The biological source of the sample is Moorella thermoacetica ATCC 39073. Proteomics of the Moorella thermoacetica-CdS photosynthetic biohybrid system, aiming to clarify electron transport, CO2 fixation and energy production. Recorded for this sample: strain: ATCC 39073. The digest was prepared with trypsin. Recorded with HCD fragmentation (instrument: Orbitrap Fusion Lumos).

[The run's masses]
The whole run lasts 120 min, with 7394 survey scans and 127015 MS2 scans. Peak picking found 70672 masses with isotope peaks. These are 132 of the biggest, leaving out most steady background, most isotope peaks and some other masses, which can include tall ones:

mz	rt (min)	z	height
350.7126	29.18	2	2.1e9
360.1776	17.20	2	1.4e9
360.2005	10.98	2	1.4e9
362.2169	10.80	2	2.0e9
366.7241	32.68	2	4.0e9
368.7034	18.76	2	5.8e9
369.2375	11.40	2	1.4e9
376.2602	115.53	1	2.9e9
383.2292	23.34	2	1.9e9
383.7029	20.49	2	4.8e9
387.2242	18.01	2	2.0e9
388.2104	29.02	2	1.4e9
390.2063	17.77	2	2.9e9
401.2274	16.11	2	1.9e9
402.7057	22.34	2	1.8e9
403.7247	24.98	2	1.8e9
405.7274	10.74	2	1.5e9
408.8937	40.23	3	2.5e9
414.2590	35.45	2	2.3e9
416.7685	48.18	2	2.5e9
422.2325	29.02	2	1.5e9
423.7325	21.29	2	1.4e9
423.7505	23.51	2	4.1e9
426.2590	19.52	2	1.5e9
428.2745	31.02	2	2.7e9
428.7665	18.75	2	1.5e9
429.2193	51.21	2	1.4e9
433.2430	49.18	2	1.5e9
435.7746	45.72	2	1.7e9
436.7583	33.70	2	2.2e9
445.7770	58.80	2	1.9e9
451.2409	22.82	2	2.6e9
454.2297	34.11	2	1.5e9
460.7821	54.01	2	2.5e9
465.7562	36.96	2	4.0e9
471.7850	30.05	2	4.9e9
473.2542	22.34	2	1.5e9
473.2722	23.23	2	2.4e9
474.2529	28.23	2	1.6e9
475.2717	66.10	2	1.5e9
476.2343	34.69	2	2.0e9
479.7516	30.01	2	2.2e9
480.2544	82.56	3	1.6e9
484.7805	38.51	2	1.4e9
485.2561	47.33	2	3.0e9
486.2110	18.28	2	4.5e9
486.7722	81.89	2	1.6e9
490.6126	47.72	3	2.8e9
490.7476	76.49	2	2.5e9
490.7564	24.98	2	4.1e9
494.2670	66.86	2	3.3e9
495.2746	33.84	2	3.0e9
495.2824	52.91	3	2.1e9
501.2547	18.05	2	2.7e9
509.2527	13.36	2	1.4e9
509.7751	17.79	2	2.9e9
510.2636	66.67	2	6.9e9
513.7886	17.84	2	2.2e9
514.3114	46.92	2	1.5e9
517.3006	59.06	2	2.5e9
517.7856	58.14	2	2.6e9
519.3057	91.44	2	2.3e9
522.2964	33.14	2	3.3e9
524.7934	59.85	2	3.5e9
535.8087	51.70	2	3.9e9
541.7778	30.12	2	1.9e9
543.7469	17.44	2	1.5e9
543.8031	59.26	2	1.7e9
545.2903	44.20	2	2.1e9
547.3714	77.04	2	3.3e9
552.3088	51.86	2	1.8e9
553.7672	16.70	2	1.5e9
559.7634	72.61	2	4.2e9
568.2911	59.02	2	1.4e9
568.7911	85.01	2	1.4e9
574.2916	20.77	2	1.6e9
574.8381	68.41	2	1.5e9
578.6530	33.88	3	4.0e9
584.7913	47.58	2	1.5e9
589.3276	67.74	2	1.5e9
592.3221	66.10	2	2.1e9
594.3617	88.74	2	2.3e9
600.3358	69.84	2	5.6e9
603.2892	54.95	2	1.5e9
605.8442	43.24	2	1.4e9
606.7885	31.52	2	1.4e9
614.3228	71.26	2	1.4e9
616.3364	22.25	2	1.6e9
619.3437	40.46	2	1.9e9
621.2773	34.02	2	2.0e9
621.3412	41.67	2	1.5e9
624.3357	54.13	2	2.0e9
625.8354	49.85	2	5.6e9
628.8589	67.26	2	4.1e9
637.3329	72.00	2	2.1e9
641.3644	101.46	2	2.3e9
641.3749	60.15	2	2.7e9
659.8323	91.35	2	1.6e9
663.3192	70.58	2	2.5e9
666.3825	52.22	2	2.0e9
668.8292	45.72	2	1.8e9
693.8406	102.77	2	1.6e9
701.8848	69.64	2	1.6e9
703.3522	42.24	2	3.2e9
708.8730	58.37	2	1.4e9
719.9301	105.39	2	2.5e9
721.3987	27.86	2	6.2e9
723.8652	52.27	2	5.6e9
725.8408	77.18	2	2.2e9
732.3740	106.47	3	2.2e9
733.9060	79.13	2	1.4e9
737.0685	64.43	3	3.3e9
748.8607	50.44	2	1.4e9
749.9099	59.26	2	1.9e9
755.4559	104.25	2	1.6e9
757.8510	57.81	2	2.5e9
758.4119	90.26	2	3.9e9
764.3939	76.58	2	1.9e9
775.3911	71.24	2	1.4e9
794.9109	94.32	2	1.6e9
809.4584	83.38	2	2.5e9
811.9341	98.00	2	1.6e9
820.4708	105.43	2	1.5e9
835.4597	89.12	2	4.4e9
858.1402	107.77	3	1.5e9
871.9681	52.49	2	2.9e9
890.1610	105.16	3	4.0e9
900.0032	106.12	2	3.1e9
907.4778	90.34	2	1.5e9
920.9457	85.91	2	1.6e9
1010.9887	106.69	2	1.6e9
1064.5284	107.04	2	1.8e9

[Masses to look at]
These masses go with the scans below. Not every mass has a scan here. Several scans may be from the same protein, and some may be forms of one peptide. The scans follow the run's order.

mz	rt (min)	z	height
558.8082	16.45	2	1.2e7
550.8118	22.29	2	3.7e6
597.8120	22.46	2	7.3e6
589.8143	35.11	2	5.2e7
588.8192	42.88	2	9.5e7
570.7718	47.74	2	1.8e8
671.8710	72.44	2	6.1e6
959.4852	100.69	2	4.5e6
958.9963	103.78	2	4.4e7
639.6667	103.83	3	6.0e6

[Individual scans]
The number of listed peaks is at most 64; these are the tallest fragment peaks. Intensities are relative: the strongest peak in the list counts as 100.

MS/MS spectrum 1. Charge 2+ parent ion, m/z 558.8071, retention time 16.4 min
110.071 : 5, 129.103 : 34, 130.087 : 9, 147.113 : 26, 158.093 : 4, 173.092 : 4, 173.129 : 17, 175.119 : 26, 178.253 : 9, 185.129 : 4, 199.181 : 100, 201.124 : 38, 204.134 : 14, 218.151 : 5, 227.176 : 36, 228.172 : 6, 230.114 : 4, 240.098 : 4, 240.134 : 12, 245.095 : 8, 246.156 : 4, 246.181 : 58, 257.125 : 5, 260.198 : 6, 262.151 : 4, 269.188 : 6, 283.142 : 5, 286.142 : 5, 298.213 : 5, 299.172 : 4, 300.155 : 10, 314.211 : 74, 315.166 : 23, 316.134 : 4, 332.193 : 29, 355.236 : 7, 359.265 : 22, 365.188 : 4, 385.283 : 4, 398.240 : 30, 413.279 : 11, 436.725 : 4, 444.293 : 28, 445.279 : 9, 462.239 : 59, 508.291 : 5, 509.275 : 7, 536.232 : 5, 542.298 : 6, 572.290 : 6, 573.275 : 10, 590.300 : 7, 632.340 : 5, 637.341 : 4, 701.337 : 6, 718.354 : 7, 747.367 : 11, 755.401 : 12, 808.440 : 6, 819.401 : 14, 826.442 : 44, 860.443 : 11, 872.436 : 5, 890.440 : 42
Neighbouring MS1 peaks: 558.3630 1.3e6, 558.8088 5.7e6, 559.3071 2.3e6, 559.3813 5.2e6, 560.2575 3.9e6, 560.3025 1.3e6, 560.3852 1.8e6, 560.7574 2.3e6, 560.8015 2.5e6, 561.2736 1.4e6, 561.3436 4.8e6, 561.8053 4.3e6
What it could be:
  LIATQQPM(ox)AK: very high
From: Phosphate-specific transport system accessory protein PhoU (Moth_0115, Q2RM85)
Fragment assignments:
147.113,y1
218.151,y2
365.188,y3
462.239,y4
590.300,y5
718.354,y6
819.401,y7
890.440,y8
227.176,b2
298.213,b3
129.103,y1-H2O
130.087,y1-NH3
201.124,y2-NH3
398.240,y4-CH4SO
573.275,y5-NH3
701.337,y6-NH3
755.401,y7-CH4SO
826.442,y8-CH4SO
872.436,y8-H2O
436.725,y8-H2O++
199.181,a2
316.134,int PM(ox)A

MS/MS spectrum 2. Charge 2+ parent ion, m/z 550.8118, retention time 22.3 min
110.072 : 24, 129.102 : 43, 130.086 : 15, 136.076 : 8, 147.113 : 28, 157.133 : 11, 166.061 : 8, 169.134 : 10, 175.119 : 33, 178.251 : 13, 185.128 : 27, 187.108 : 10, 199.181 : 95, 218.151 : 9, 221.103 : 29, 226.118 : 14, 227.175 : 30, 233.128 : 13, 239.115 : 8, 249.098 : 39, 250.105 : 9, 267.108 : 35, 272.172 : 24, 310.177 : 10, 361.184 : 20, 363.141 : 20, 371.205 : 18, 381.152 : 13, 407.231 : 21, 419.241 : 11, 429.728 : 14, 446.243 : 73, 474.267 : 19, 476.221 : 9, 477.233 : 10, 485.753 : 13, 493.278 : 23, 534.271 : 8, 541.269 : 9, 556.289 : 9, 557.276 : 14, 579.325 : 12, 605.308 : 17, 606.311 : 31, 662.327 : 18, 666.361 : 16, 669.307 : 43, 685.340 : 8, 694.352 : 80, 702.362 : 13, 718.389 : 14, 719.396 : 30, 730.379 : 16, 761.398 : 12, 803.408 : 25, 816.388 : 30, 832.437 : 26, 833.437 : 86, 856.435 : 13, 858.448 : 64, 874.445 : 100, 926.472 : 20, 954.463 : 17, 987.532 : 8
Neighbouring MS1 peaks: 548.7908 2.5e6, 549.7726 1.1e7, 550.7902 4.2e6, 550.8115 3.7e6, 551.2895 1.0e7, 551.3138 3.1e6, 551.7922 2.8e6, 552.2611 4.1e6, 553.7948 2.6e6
Against scan 1, this peptide measures about 15.99 Da lighter. The peaks in common include scan 1's b2, y1 and y2. Moved by the same mass: that scan's y4 to 446.243, y6 to 702.362, y7 to 803.408, y8 to 874.445.
What it could be:
  LIATQQPMAK: very high
From: Phosphate-specific transport system accessory protein PhoU (Moth_0115, Q2RM85)
Fragment assignments:
147.113,y1
218.151,y2
446.243,y4
702.362,y6
803.408,y7
874.445,y8
987.532,y9
227.175,b2
129.102,y1-H2O
130.086,y1-NH3
557.276,y5-NH3
685.340,y6-NH3
856.435,y8-H2O
485.753,y9-NH3++
199.181,a2

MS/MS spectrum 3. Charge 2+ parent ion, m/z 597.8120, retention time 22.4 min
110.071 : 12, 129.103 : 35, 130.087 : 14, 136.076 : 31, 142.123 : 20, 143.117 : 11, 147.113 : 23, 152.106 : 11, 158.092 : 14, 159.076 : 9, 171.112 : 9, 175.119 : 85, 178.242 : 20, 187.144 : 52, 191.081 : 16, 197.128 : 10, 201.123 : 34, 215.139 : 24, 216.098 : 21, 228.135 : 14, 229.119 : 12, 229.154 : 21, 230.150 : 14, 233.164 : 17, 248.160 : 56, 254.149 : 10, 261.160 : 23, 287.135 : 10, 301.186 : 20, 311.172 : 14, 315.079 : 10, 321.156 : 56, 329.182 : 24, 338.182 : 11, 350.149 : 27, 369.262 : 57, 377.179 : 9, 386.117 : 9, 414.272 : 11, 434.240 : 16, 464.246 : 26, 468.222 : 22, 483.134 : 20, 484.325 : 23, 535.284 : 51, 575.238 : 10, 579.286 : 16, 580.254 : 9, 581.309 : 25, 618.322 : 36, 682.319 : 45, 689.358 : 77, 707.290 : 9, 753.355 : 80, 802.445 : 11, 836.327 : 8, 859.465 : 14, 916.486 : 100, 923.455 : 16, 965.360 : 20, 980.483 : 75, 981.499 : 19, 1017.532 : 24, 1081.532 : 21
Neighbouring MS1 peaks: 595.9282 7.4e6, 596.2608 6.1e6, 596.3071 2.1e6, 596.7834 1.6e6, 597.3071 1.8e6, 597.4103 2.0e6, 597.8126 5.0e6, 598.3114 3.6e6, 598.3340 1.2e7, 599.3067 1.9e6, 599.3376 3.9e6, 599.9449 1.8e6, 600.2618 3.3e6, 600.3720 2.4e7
What it could be:
  LTGGLAM(ox)ASTTR: very high
From: Phosphate-specific transport system accessory protein PhoU (Moth_0115, Q2RM85)
Fragment assignments:
175.119,y1
464.246,y4
535.284,y5
682.319,y6
753.355,y7
377.179,y7++
923.455,y9
980.483,y10
1081.532,y11
215.139,b2
329.182,b4
158.092,y1-NH3
618.322,y6-CH4SO
689.358,y7-CH4SO
802.445,y8-CH4SO
859.465,y9-CH4SO
916.486,y10-CH4SO
1017.532,y11-CH4SO
197.128,b2-H2O
254.149,b3-H2O
311.172,b4-H2O
187.144,a2
301.186,a4
216.098,int TGG
228.135,int GGL

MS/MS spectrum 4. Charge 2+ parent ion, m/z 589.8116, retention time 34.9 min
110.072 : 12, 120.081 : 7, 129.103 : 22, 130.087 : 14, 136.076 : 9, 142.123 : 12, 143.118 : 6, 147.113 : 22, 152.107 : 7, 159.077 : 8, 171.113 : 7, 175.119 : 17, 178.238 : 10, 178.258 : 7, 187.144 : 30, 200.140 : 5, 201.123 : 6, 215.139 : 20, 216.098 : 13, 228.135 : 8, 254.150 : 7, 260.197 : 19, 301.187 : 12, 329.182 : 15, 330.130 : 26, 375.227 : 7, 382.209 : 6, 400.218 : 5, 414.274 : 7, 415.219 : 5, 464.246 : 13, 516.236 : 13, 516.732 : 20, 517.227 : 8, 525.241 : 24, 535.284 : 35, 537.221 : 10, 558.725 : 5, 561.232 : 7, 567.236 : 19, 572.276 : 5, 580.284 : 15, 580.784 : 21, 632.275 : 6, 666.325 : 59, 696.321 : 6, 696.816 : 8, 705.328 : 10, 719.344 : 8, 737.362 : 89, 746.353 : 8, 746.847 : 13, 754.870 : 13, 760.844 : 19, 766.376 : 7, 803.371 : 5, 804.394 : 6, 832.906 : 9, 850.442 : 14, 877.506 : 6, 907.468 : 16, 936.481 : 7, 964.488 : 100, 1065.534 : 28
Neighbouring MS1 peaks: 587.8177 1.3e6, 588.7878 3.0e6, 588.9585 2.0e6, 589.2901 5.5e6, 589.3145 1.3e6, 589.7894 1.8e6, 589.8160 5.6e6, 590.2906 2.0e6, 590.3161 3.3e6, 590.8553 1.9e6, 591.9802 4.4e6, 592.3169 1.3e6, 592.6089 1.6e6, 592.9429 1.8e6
Against scan 3, the neutral mass is about 16.00 Da lighter. The peaks in common include scan 3's b2, b4, y1, y4 and y5. Shifted by that mass: that scan's y6 to 666.325, y7 to 737.362, y9 to 907.468, y10 to 964.488, y11 to 1065.534.
What it could be:
  LTGGLAMASTTR: very high
From: Phosphate-specific transport system accessory protein PhoU (Moth_0115, Q2RM85)
Fragment assignments:
175.119,y1
464.246,y4
535.284,y5
666.325,y6
737.362,y7
850.442,y8
907.468,y9
964.488,y10
1065.534,y11
215.139,b2
329.182,b4
254.150,b3-H2O
187.144,a2
301.187,a4
143.118,int GL-CO
159.077,int TG
171.113,int GL
216.098,int TGG
228.135,int GGL

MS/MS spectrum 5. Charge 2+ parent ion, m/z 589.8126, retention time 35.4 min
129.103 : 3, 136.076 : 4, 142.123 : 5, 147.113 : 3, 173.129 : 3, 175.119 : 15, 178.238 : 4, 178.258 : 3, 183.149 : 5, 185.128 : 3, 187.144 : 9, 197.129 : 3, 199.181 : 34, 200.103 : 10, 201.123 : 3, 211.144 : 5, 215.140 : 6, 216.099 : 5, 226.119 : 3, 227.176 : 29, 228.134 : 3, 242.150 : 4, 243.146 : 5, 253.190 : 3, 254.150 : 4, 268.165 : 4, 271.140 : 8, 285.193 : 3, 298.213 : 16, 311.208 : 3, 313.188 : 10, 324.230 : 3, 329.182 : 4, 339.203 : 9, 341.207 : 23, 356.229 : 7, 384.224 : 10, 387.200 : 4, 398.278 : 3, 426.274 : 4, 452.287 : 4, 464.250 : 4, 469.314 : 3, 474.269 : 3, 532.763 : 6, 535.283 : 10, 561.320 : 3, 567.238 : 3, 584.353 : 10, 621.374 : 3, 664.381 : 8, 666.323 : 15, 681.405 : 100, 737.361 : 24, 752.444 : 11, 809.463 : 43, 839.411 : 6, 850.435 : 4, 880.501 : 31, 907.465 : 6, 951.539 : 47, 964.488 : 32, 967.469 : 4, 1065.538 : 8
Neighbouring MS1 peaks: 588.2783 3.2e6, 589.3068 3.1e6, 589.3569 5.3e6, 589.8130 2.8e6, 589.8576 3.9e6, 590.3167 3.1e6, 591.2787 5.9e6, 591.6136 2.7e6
The same precursor as scan 4 and at about the same time. Recurring here: that scan's y1, y4, y5, y6, y7, y9, y10 and y11.
What it could be:
  LTGGLAMASTTR: very high
From: Phosphate-specific transport system accessory protein PhoU (Moth_0115, Q2RM85)
Fragment assignments:
175.119,y1
464.250,y4
535.283,y5
666.323,y6
737.361,y7
907.465,y9
964.488,y10
1065.538,y11
215.140,b2
329.182,b4
197.129,b2-H2O
254.150,b3-H2O
187.144,a2
216.099,int TGG
228.134,int GGL
242.150,int GLA
Likely also present: LLAAGAPPAAVAR [z=2] - b2 227.176, b3 298.213, b5 426.274, y6 584.353, y7 681.405, y8 752.444, y9 809.463, y10 880.501, y11 951.539

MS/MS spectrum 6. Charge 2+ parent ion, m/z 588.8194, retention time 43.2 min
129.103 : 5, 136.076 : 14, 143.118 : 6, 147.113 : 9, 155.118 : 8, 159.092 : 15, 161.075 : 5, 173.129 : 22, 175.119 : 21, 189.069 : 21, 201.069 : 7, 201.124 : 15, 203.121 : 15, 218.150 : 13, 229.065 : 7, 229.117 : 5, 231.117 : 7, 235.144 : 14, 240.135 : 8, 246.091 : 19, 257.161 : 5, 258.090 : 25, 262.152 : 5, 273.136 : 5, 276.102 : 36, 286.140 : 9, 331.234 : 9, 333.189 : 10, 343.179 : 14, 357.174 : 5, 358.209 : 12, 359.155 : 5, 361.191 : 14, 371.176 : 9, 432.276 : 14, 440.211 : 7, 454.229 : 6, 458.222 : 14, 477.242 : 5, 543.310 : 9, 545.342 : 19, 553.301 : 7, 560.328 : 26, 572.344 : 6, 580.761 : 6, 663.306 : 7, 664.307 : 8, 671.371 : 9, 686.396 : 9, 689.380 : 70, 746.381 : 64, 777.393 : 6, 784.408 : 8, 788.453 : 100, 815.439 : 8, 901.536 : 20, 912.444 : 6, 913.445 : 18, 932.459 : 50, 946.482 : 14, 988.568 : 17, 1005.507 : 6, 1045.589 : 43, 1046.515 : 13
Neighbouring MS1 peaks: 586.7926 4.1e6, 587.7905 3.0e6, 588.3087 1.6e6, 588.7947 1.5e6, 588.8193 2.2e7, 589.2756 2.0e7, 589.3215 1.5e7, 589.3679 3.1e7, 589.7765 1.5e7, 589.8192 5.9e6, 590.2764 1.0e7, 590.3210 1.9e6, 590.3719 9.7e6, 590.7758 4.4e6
What it could be:
  MGSIVEQTIAK: very high
From: Phosphate-specific transport system accessory protein PhoU (Moth_0115, Q2RM85)
Fragment assignments:
147.113,y1
218.150,y2
331.234,y3
689.380,y6
788.453,y7
901.536,y8
988.568,y9
1045.589,y10
189.069,b2
276.102,b3
129.103,y1-H2O
201.124,y2-NH3
543.310,y5-NH3
671.371,y6-H2O
258.090,b3-H2O
371.176,b4-H2O
161.075,a2
229.117,int VE
359.155,int EQT
458.222,int VEQT

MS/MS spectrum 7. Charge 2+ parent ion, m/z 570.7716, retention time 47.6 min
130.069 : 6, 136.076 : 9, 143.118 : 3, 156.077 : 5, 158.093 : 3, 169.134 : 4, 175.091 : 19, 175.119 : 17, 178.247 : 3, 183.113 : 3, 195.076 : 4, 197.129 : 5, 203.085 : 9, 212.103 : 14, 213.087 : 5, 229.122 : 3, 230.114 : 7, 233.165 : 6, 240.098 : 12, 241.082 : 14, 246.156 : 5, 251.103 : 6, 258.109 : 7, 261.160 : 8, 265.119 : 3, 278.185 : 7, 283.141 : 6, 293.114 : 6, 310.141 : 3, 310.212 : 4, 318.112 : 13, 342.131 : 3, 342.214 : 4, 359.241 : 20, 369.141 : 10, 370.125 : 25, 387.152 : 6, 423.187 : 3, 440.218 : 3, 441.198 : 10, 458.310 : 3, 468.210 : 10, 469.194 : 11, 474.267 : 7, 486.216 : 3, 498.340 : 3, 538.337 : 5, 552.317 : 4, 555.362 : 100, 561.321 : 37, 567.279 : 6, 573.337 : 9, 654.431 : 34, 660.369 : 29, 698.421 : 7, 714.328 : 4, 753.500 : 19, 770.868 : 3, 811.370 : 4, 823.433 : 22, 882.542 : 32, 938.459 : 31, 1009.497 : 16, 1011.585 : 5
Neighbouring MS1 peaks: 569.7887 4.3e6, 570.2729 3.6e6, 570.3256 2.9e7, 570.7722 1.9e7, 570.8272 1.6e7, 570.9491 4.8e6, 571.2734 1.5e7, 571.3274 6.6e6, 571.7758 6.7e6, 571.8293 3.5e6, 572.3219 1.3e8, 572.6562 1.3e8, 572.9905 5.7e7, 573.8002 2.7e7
What it could be:
  MADYSVDIAR: very high
From: Phosphate-specific transport system accessory protein PhoU (Moth_0115, Q2RM85)
Fragment assignments:
175.119,y1
246.156,y2
359.241,y3
474.267,y4
573.337,y5
660.369,y6
823.433,y7
938.459,y8
1009.497,y9
203.085,b2
318.112,b3
158.093,y1-NH3
342.214,y3-NH3
175.091,a2
136.076,imm Y
Likely also present: QEEVVPVLAR [z=2] - b2 258.109, b3 387.152, y4 458.310, y5 555.362, y6 654.431, y7 753.500, y8 882.542, y9 1011.585

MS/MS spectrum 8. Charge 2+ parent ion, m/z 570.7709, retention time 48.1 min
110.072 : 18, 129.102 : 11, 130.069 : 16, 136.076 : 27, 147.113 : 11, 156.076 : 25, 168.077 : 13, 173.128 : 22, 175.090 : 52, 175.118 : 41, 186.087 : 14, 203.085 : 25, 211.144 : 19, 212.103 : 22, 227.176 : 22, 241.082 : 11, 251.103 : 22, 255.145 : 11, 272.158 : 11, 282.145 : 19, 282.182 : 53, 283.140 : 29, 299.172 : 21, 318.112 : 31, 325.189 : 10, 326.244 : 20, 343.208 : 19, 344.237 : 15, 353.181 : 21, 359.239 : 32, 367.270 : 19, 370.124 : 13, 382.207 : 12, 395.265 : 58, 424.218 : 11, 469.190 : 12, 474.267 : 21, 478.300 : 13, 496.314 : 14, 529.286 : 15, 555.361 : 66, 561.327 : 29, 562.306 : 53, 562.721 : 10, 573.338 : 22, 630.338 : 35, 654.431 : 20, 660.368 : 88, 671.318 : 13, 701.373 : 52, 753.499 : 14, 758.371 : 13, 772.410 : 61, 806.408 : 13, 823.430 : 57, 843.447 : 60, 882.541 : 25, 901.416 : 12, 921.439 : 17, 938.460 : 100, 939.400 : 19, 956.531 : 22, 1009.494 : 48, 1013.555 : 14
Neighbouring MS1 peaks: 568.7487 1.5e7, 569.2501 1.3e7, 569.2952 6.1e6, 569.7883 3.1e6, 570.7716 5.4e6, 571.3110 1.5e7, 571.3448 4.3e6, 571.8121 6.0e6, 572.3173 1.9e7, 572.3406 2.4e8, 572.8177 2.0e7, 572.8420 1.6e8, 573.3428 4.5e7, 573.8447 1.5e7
The same precursor as scan 7. The peaks in common include that scan's y1, y3, y4, y5, y6, y7, y8 and y9.
What it could be:
  MADYSVDIAR: very high
From: Phosphate-specific transport system accessory protein PhoU (Moth_0115, Q2RM85)
Fragment assignments:
175.118,y1
359.239,y3
474.267,y4
573.338,y5
660.368,y6
823.430,y7
938.460,y8
1009.494,y9
203.085,b2
318.112,b3
806.408,y7-NH3
921.439,y8-NH3
175.090,a2
136.076,imm Y
Likely also present: QGLAAATWPAR [z=2] - b2 186.087, b3 299.172, y3 343.208, y4 529.286, y5 630.338, y6 701.373, y7 772.410, y8 843.447, y9 956.531, y10 1013.555

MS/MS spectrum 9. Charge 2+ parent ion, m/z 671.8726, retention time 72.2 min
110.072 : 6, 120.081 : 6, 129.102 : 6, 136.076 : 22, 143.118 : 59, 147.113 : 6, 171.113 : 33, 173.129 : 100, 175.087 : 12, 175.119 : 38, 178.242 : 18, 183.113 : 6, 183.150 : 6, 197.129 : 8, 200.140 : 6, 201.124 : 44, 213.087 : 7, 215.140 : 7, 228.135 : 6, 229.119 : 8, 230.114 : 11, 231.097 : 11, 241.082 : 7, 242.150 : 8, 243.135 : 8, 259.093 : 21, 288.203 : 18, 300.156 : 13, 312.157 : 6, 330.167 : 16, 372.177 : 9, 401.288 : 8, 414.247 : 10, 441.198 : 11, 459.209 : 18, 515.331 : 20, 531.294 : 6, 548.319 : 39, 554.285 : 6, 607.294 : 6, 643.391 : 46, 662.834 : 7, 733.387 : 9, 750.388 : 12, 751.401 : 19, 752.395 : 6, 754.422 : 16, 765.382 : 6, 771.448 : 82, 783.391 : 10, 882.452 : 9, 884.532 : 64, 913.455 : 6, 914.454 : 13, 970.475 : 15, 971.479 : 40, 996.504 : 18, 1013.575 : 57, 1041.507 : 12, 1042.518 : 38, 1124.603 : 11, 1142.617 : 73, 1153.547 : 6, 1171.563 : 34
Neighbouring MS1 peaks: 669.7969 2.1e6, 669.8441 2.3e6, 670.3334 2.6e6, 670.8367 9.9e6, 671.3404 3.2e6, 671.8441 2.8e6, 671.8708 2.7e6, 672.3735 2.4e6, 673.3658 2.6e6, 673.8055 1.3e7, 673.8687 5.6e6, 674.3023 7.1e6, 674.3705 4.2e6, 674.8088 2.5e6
What it could be:
  SLEELQQNILR: very high
From: Phosphate-specific transport system accessory protein PhoU (Moth_0115, Q2RM85)
Fragment assignments:
175.119,y1
288.203,y2
401.288,y3
515.331,y4
643.391,y5
771.448,y6
884.532,y7
1013.575,y8
1142.617,y9
201.124,b2
330.167,b3
459.209,b4
754.422,y6-NH3
1124.603,y9-H2O
183.113,b2-H2O
312.157,b3-H2O
441.198,b4-H2O
554.285,b5-H2O
173.129,a2
200.140,int NI-CO
215.140,int LE-CO
228.135,int NI
231.097,int EE-CO
241.082,int EE-H2O
242.150,int LQ
243.135,int LE
259.093,int EE
372.177,int LEE

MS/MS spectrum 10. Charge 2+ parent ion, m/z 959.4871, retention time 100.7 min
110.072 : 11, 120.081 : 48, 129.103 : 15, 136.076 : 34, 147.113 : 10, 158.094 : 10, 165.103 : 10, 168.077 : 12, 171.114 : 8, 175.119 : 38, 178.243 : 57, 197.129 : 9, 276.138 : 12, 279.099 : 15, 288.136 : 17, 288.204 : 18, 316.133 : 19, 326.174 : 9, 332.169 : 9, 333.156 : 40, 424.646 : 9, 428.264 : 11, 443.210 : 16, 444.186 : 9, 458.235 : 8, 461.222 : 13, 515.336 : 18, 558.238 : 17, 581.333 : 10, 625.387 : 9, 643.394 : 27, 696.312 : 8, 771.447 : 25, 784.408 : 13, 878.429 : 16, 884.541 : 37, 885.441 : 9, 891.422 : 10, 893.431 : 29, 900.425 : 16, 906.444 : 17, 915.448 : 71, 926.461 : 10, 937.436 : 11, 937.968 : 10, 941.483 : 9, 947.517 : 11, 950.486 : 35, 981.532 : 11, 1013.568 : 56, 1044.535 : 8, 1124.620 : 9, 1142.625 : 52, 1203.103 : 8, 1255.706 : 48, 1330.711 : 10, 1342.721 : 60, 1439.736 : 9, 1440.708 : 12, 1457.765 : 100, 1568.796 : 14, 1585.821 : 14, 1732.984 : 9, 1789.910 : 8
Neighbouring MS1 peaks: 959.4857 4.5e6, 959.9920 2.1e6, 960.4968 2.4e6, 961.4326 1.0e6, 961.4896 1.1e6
Against scan 9, the neutral mass is about 575.23 Da heavier. The peaks in common include that scan's y1, y2, y4, y5, y6, y7, y8 and y9.
What it could be:
  QGFQN(deam)SLEELQQNILR: very high
From: Phosphate-specific transport system accessory protein PhoU (Moth_0115, Q2RM85)
Fragment assignments:
175.119,y1
288.204,y2
515.336,y4
643.394,y5
771.447,y6
884.541,y7
1013.568,y8
1142.625,y9
1255.706,y10
1342.721,y11
1457.765,y12
1585.821,y13
1789.910,y15
333.156,b3
461.222,b4
1124.620,y9-H2O
1439.736,y12-H2O
1440.708,y12-NH3
1568.796,y13-NH3
784.408,y13-H2O++
168.077,b2-H2O
316.133,b3-NH3
443.210,b4-H2O
444.186,b4-NH3
558.238,b5-H2O
158.094,a2
950.486,precursor-H2O++
276.138,int FQ
120.081,imm F

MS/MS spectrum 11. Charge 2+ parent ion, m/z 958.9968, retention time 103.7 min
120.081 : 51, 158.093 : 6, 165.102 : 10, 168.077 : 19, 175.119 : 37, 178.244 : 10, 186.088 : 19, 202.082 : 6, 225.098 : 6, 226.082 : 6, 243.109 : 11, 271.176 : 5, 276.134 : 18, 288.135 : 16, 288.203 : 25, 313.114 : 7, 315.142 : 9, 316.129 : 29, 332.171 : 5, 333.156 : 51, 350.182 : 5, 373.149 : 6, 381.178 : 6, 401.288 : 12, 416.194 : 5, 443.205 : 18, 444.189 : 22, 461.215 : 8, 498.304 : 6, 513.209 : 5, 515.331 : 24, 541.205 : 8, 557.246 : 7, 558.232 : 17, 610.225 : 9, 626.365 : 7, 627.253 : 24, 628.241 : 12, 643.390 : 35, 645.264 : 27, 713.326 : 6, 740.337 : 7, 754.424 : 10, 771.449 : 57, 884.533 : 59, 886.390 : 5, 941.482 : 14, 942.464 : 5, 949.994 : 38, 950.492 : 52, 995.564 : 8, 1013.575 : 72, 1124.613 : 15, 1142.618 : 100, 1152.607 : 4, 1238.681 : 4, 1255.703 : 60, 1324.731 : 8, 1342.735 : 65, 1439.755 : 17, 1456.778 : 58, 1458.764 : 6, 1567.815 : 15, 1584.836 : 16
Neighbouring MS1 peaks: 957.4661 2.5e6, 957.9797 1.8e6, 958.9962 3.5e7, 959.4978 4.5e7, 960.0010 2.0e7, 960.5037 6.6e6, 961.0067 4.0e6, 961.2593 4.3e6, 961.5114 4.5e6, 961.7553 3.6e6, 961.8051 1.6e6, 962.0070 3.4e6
Compared with scan 10, this peptide measures about 0.98 Da lighter. The peaks in common include that scan's y4, y5, y6, y7, y8, y9, y10 and y11. Moved by the same mass: scan 10's y12 to 1456.778, y13 to 1584.836.
What it could be:
  QGFQNSLEELQQNILR: very high
From: Phosphate-specific transport system accessory protein PhoU (Moth_0115, Q2RM85)
Fragment assignments:
175.119,y1
288.203,y2
401.288,y3
515.331,y4
643.390,y5
771.449,y6
884.533,y7
1013.575,y8
1142.618,y9
1255.703,y10
1342.735,y11
1456.778,y12
1584.836,y13
186.088,b2
333.156,b3
461.215,b4
271.176,y2-NH3
498.304,y4-NH3
626.365,y5-NH3
754.424,y6-NH3
995.564,y8-H2O
1124.613,y9-H2O
1238.681,y10-NH3
1324.731,y11-H2O
1439.755,y12-NH3
1567.815,y13-NH3
168.077,b2-H2O
315.142,b3-H2O
316.129,b3-NH3
443.205,b4-H2O
444.189,b4-NH3
557.246,b5-H2O
558.232,b5-NH3
645.264,b6-NH3
158.093,a2
949.994,precursor-H2O++
950.492,precursor-NH3++
202.082,int NS
243.109,int QN
276.134,int FQ
120.081,imm F

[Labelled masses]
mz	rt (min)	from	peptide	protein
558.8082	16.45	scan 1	LIATQQPM(ox)AK	Phosphate-specific transport system accessory protein PhoU (Q2RM85)
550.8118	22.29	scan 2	LIATQQPMAK	Phosphate-specific transport system accessory protein PhoU (Q2RM85)
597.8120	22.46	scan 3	LTGGLAM(ox)ASTTR	Phosphate-specific transport system accessory protein PhoU (Q2RM85)
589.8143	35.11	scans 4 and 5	LTGGLAMASTTR	Phosphate-specific transport system accessory protein PhoU (Q2RM85)
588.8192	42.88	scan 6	MGSIVEQTIAK	Phosphate-specific transport system accessory protein PhoU (Q2RM85)
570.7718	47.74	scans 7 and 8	MADYSVDIAR	Phosphate-specific transport system accessory protein PhoU (Q2RM85)
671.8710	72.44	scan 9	SLEELQQNILR	Phosphate-specific transport system accessory protein PhoU (Q2RM85)
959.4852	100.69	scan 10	QGFQN(deam)SLEELQQNILR	Phosphate-specific transport system accessory protein PhoU (Q2RM85)
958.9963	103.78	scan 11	QGFQNSLEELQQNILR	Phosphate-specific transport system accessory protein PhoU (Q2RM85)
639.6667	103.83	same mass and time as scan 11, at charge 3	QGFQNSLEELQQNILR	Phosphate-specific transport system accessory protein PhoU (Q2RM85)

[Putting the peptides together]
- Scans 1, 2, 3, 4, 5, 6, 7, 8, 9, 10 and 11: 6 peptides of Phosphate-specific transport system accessory protein PhoU (Moth_0115, Q2RM85). These scans cover residues 6-44, 81-90 and 108-117 of its 234 residues.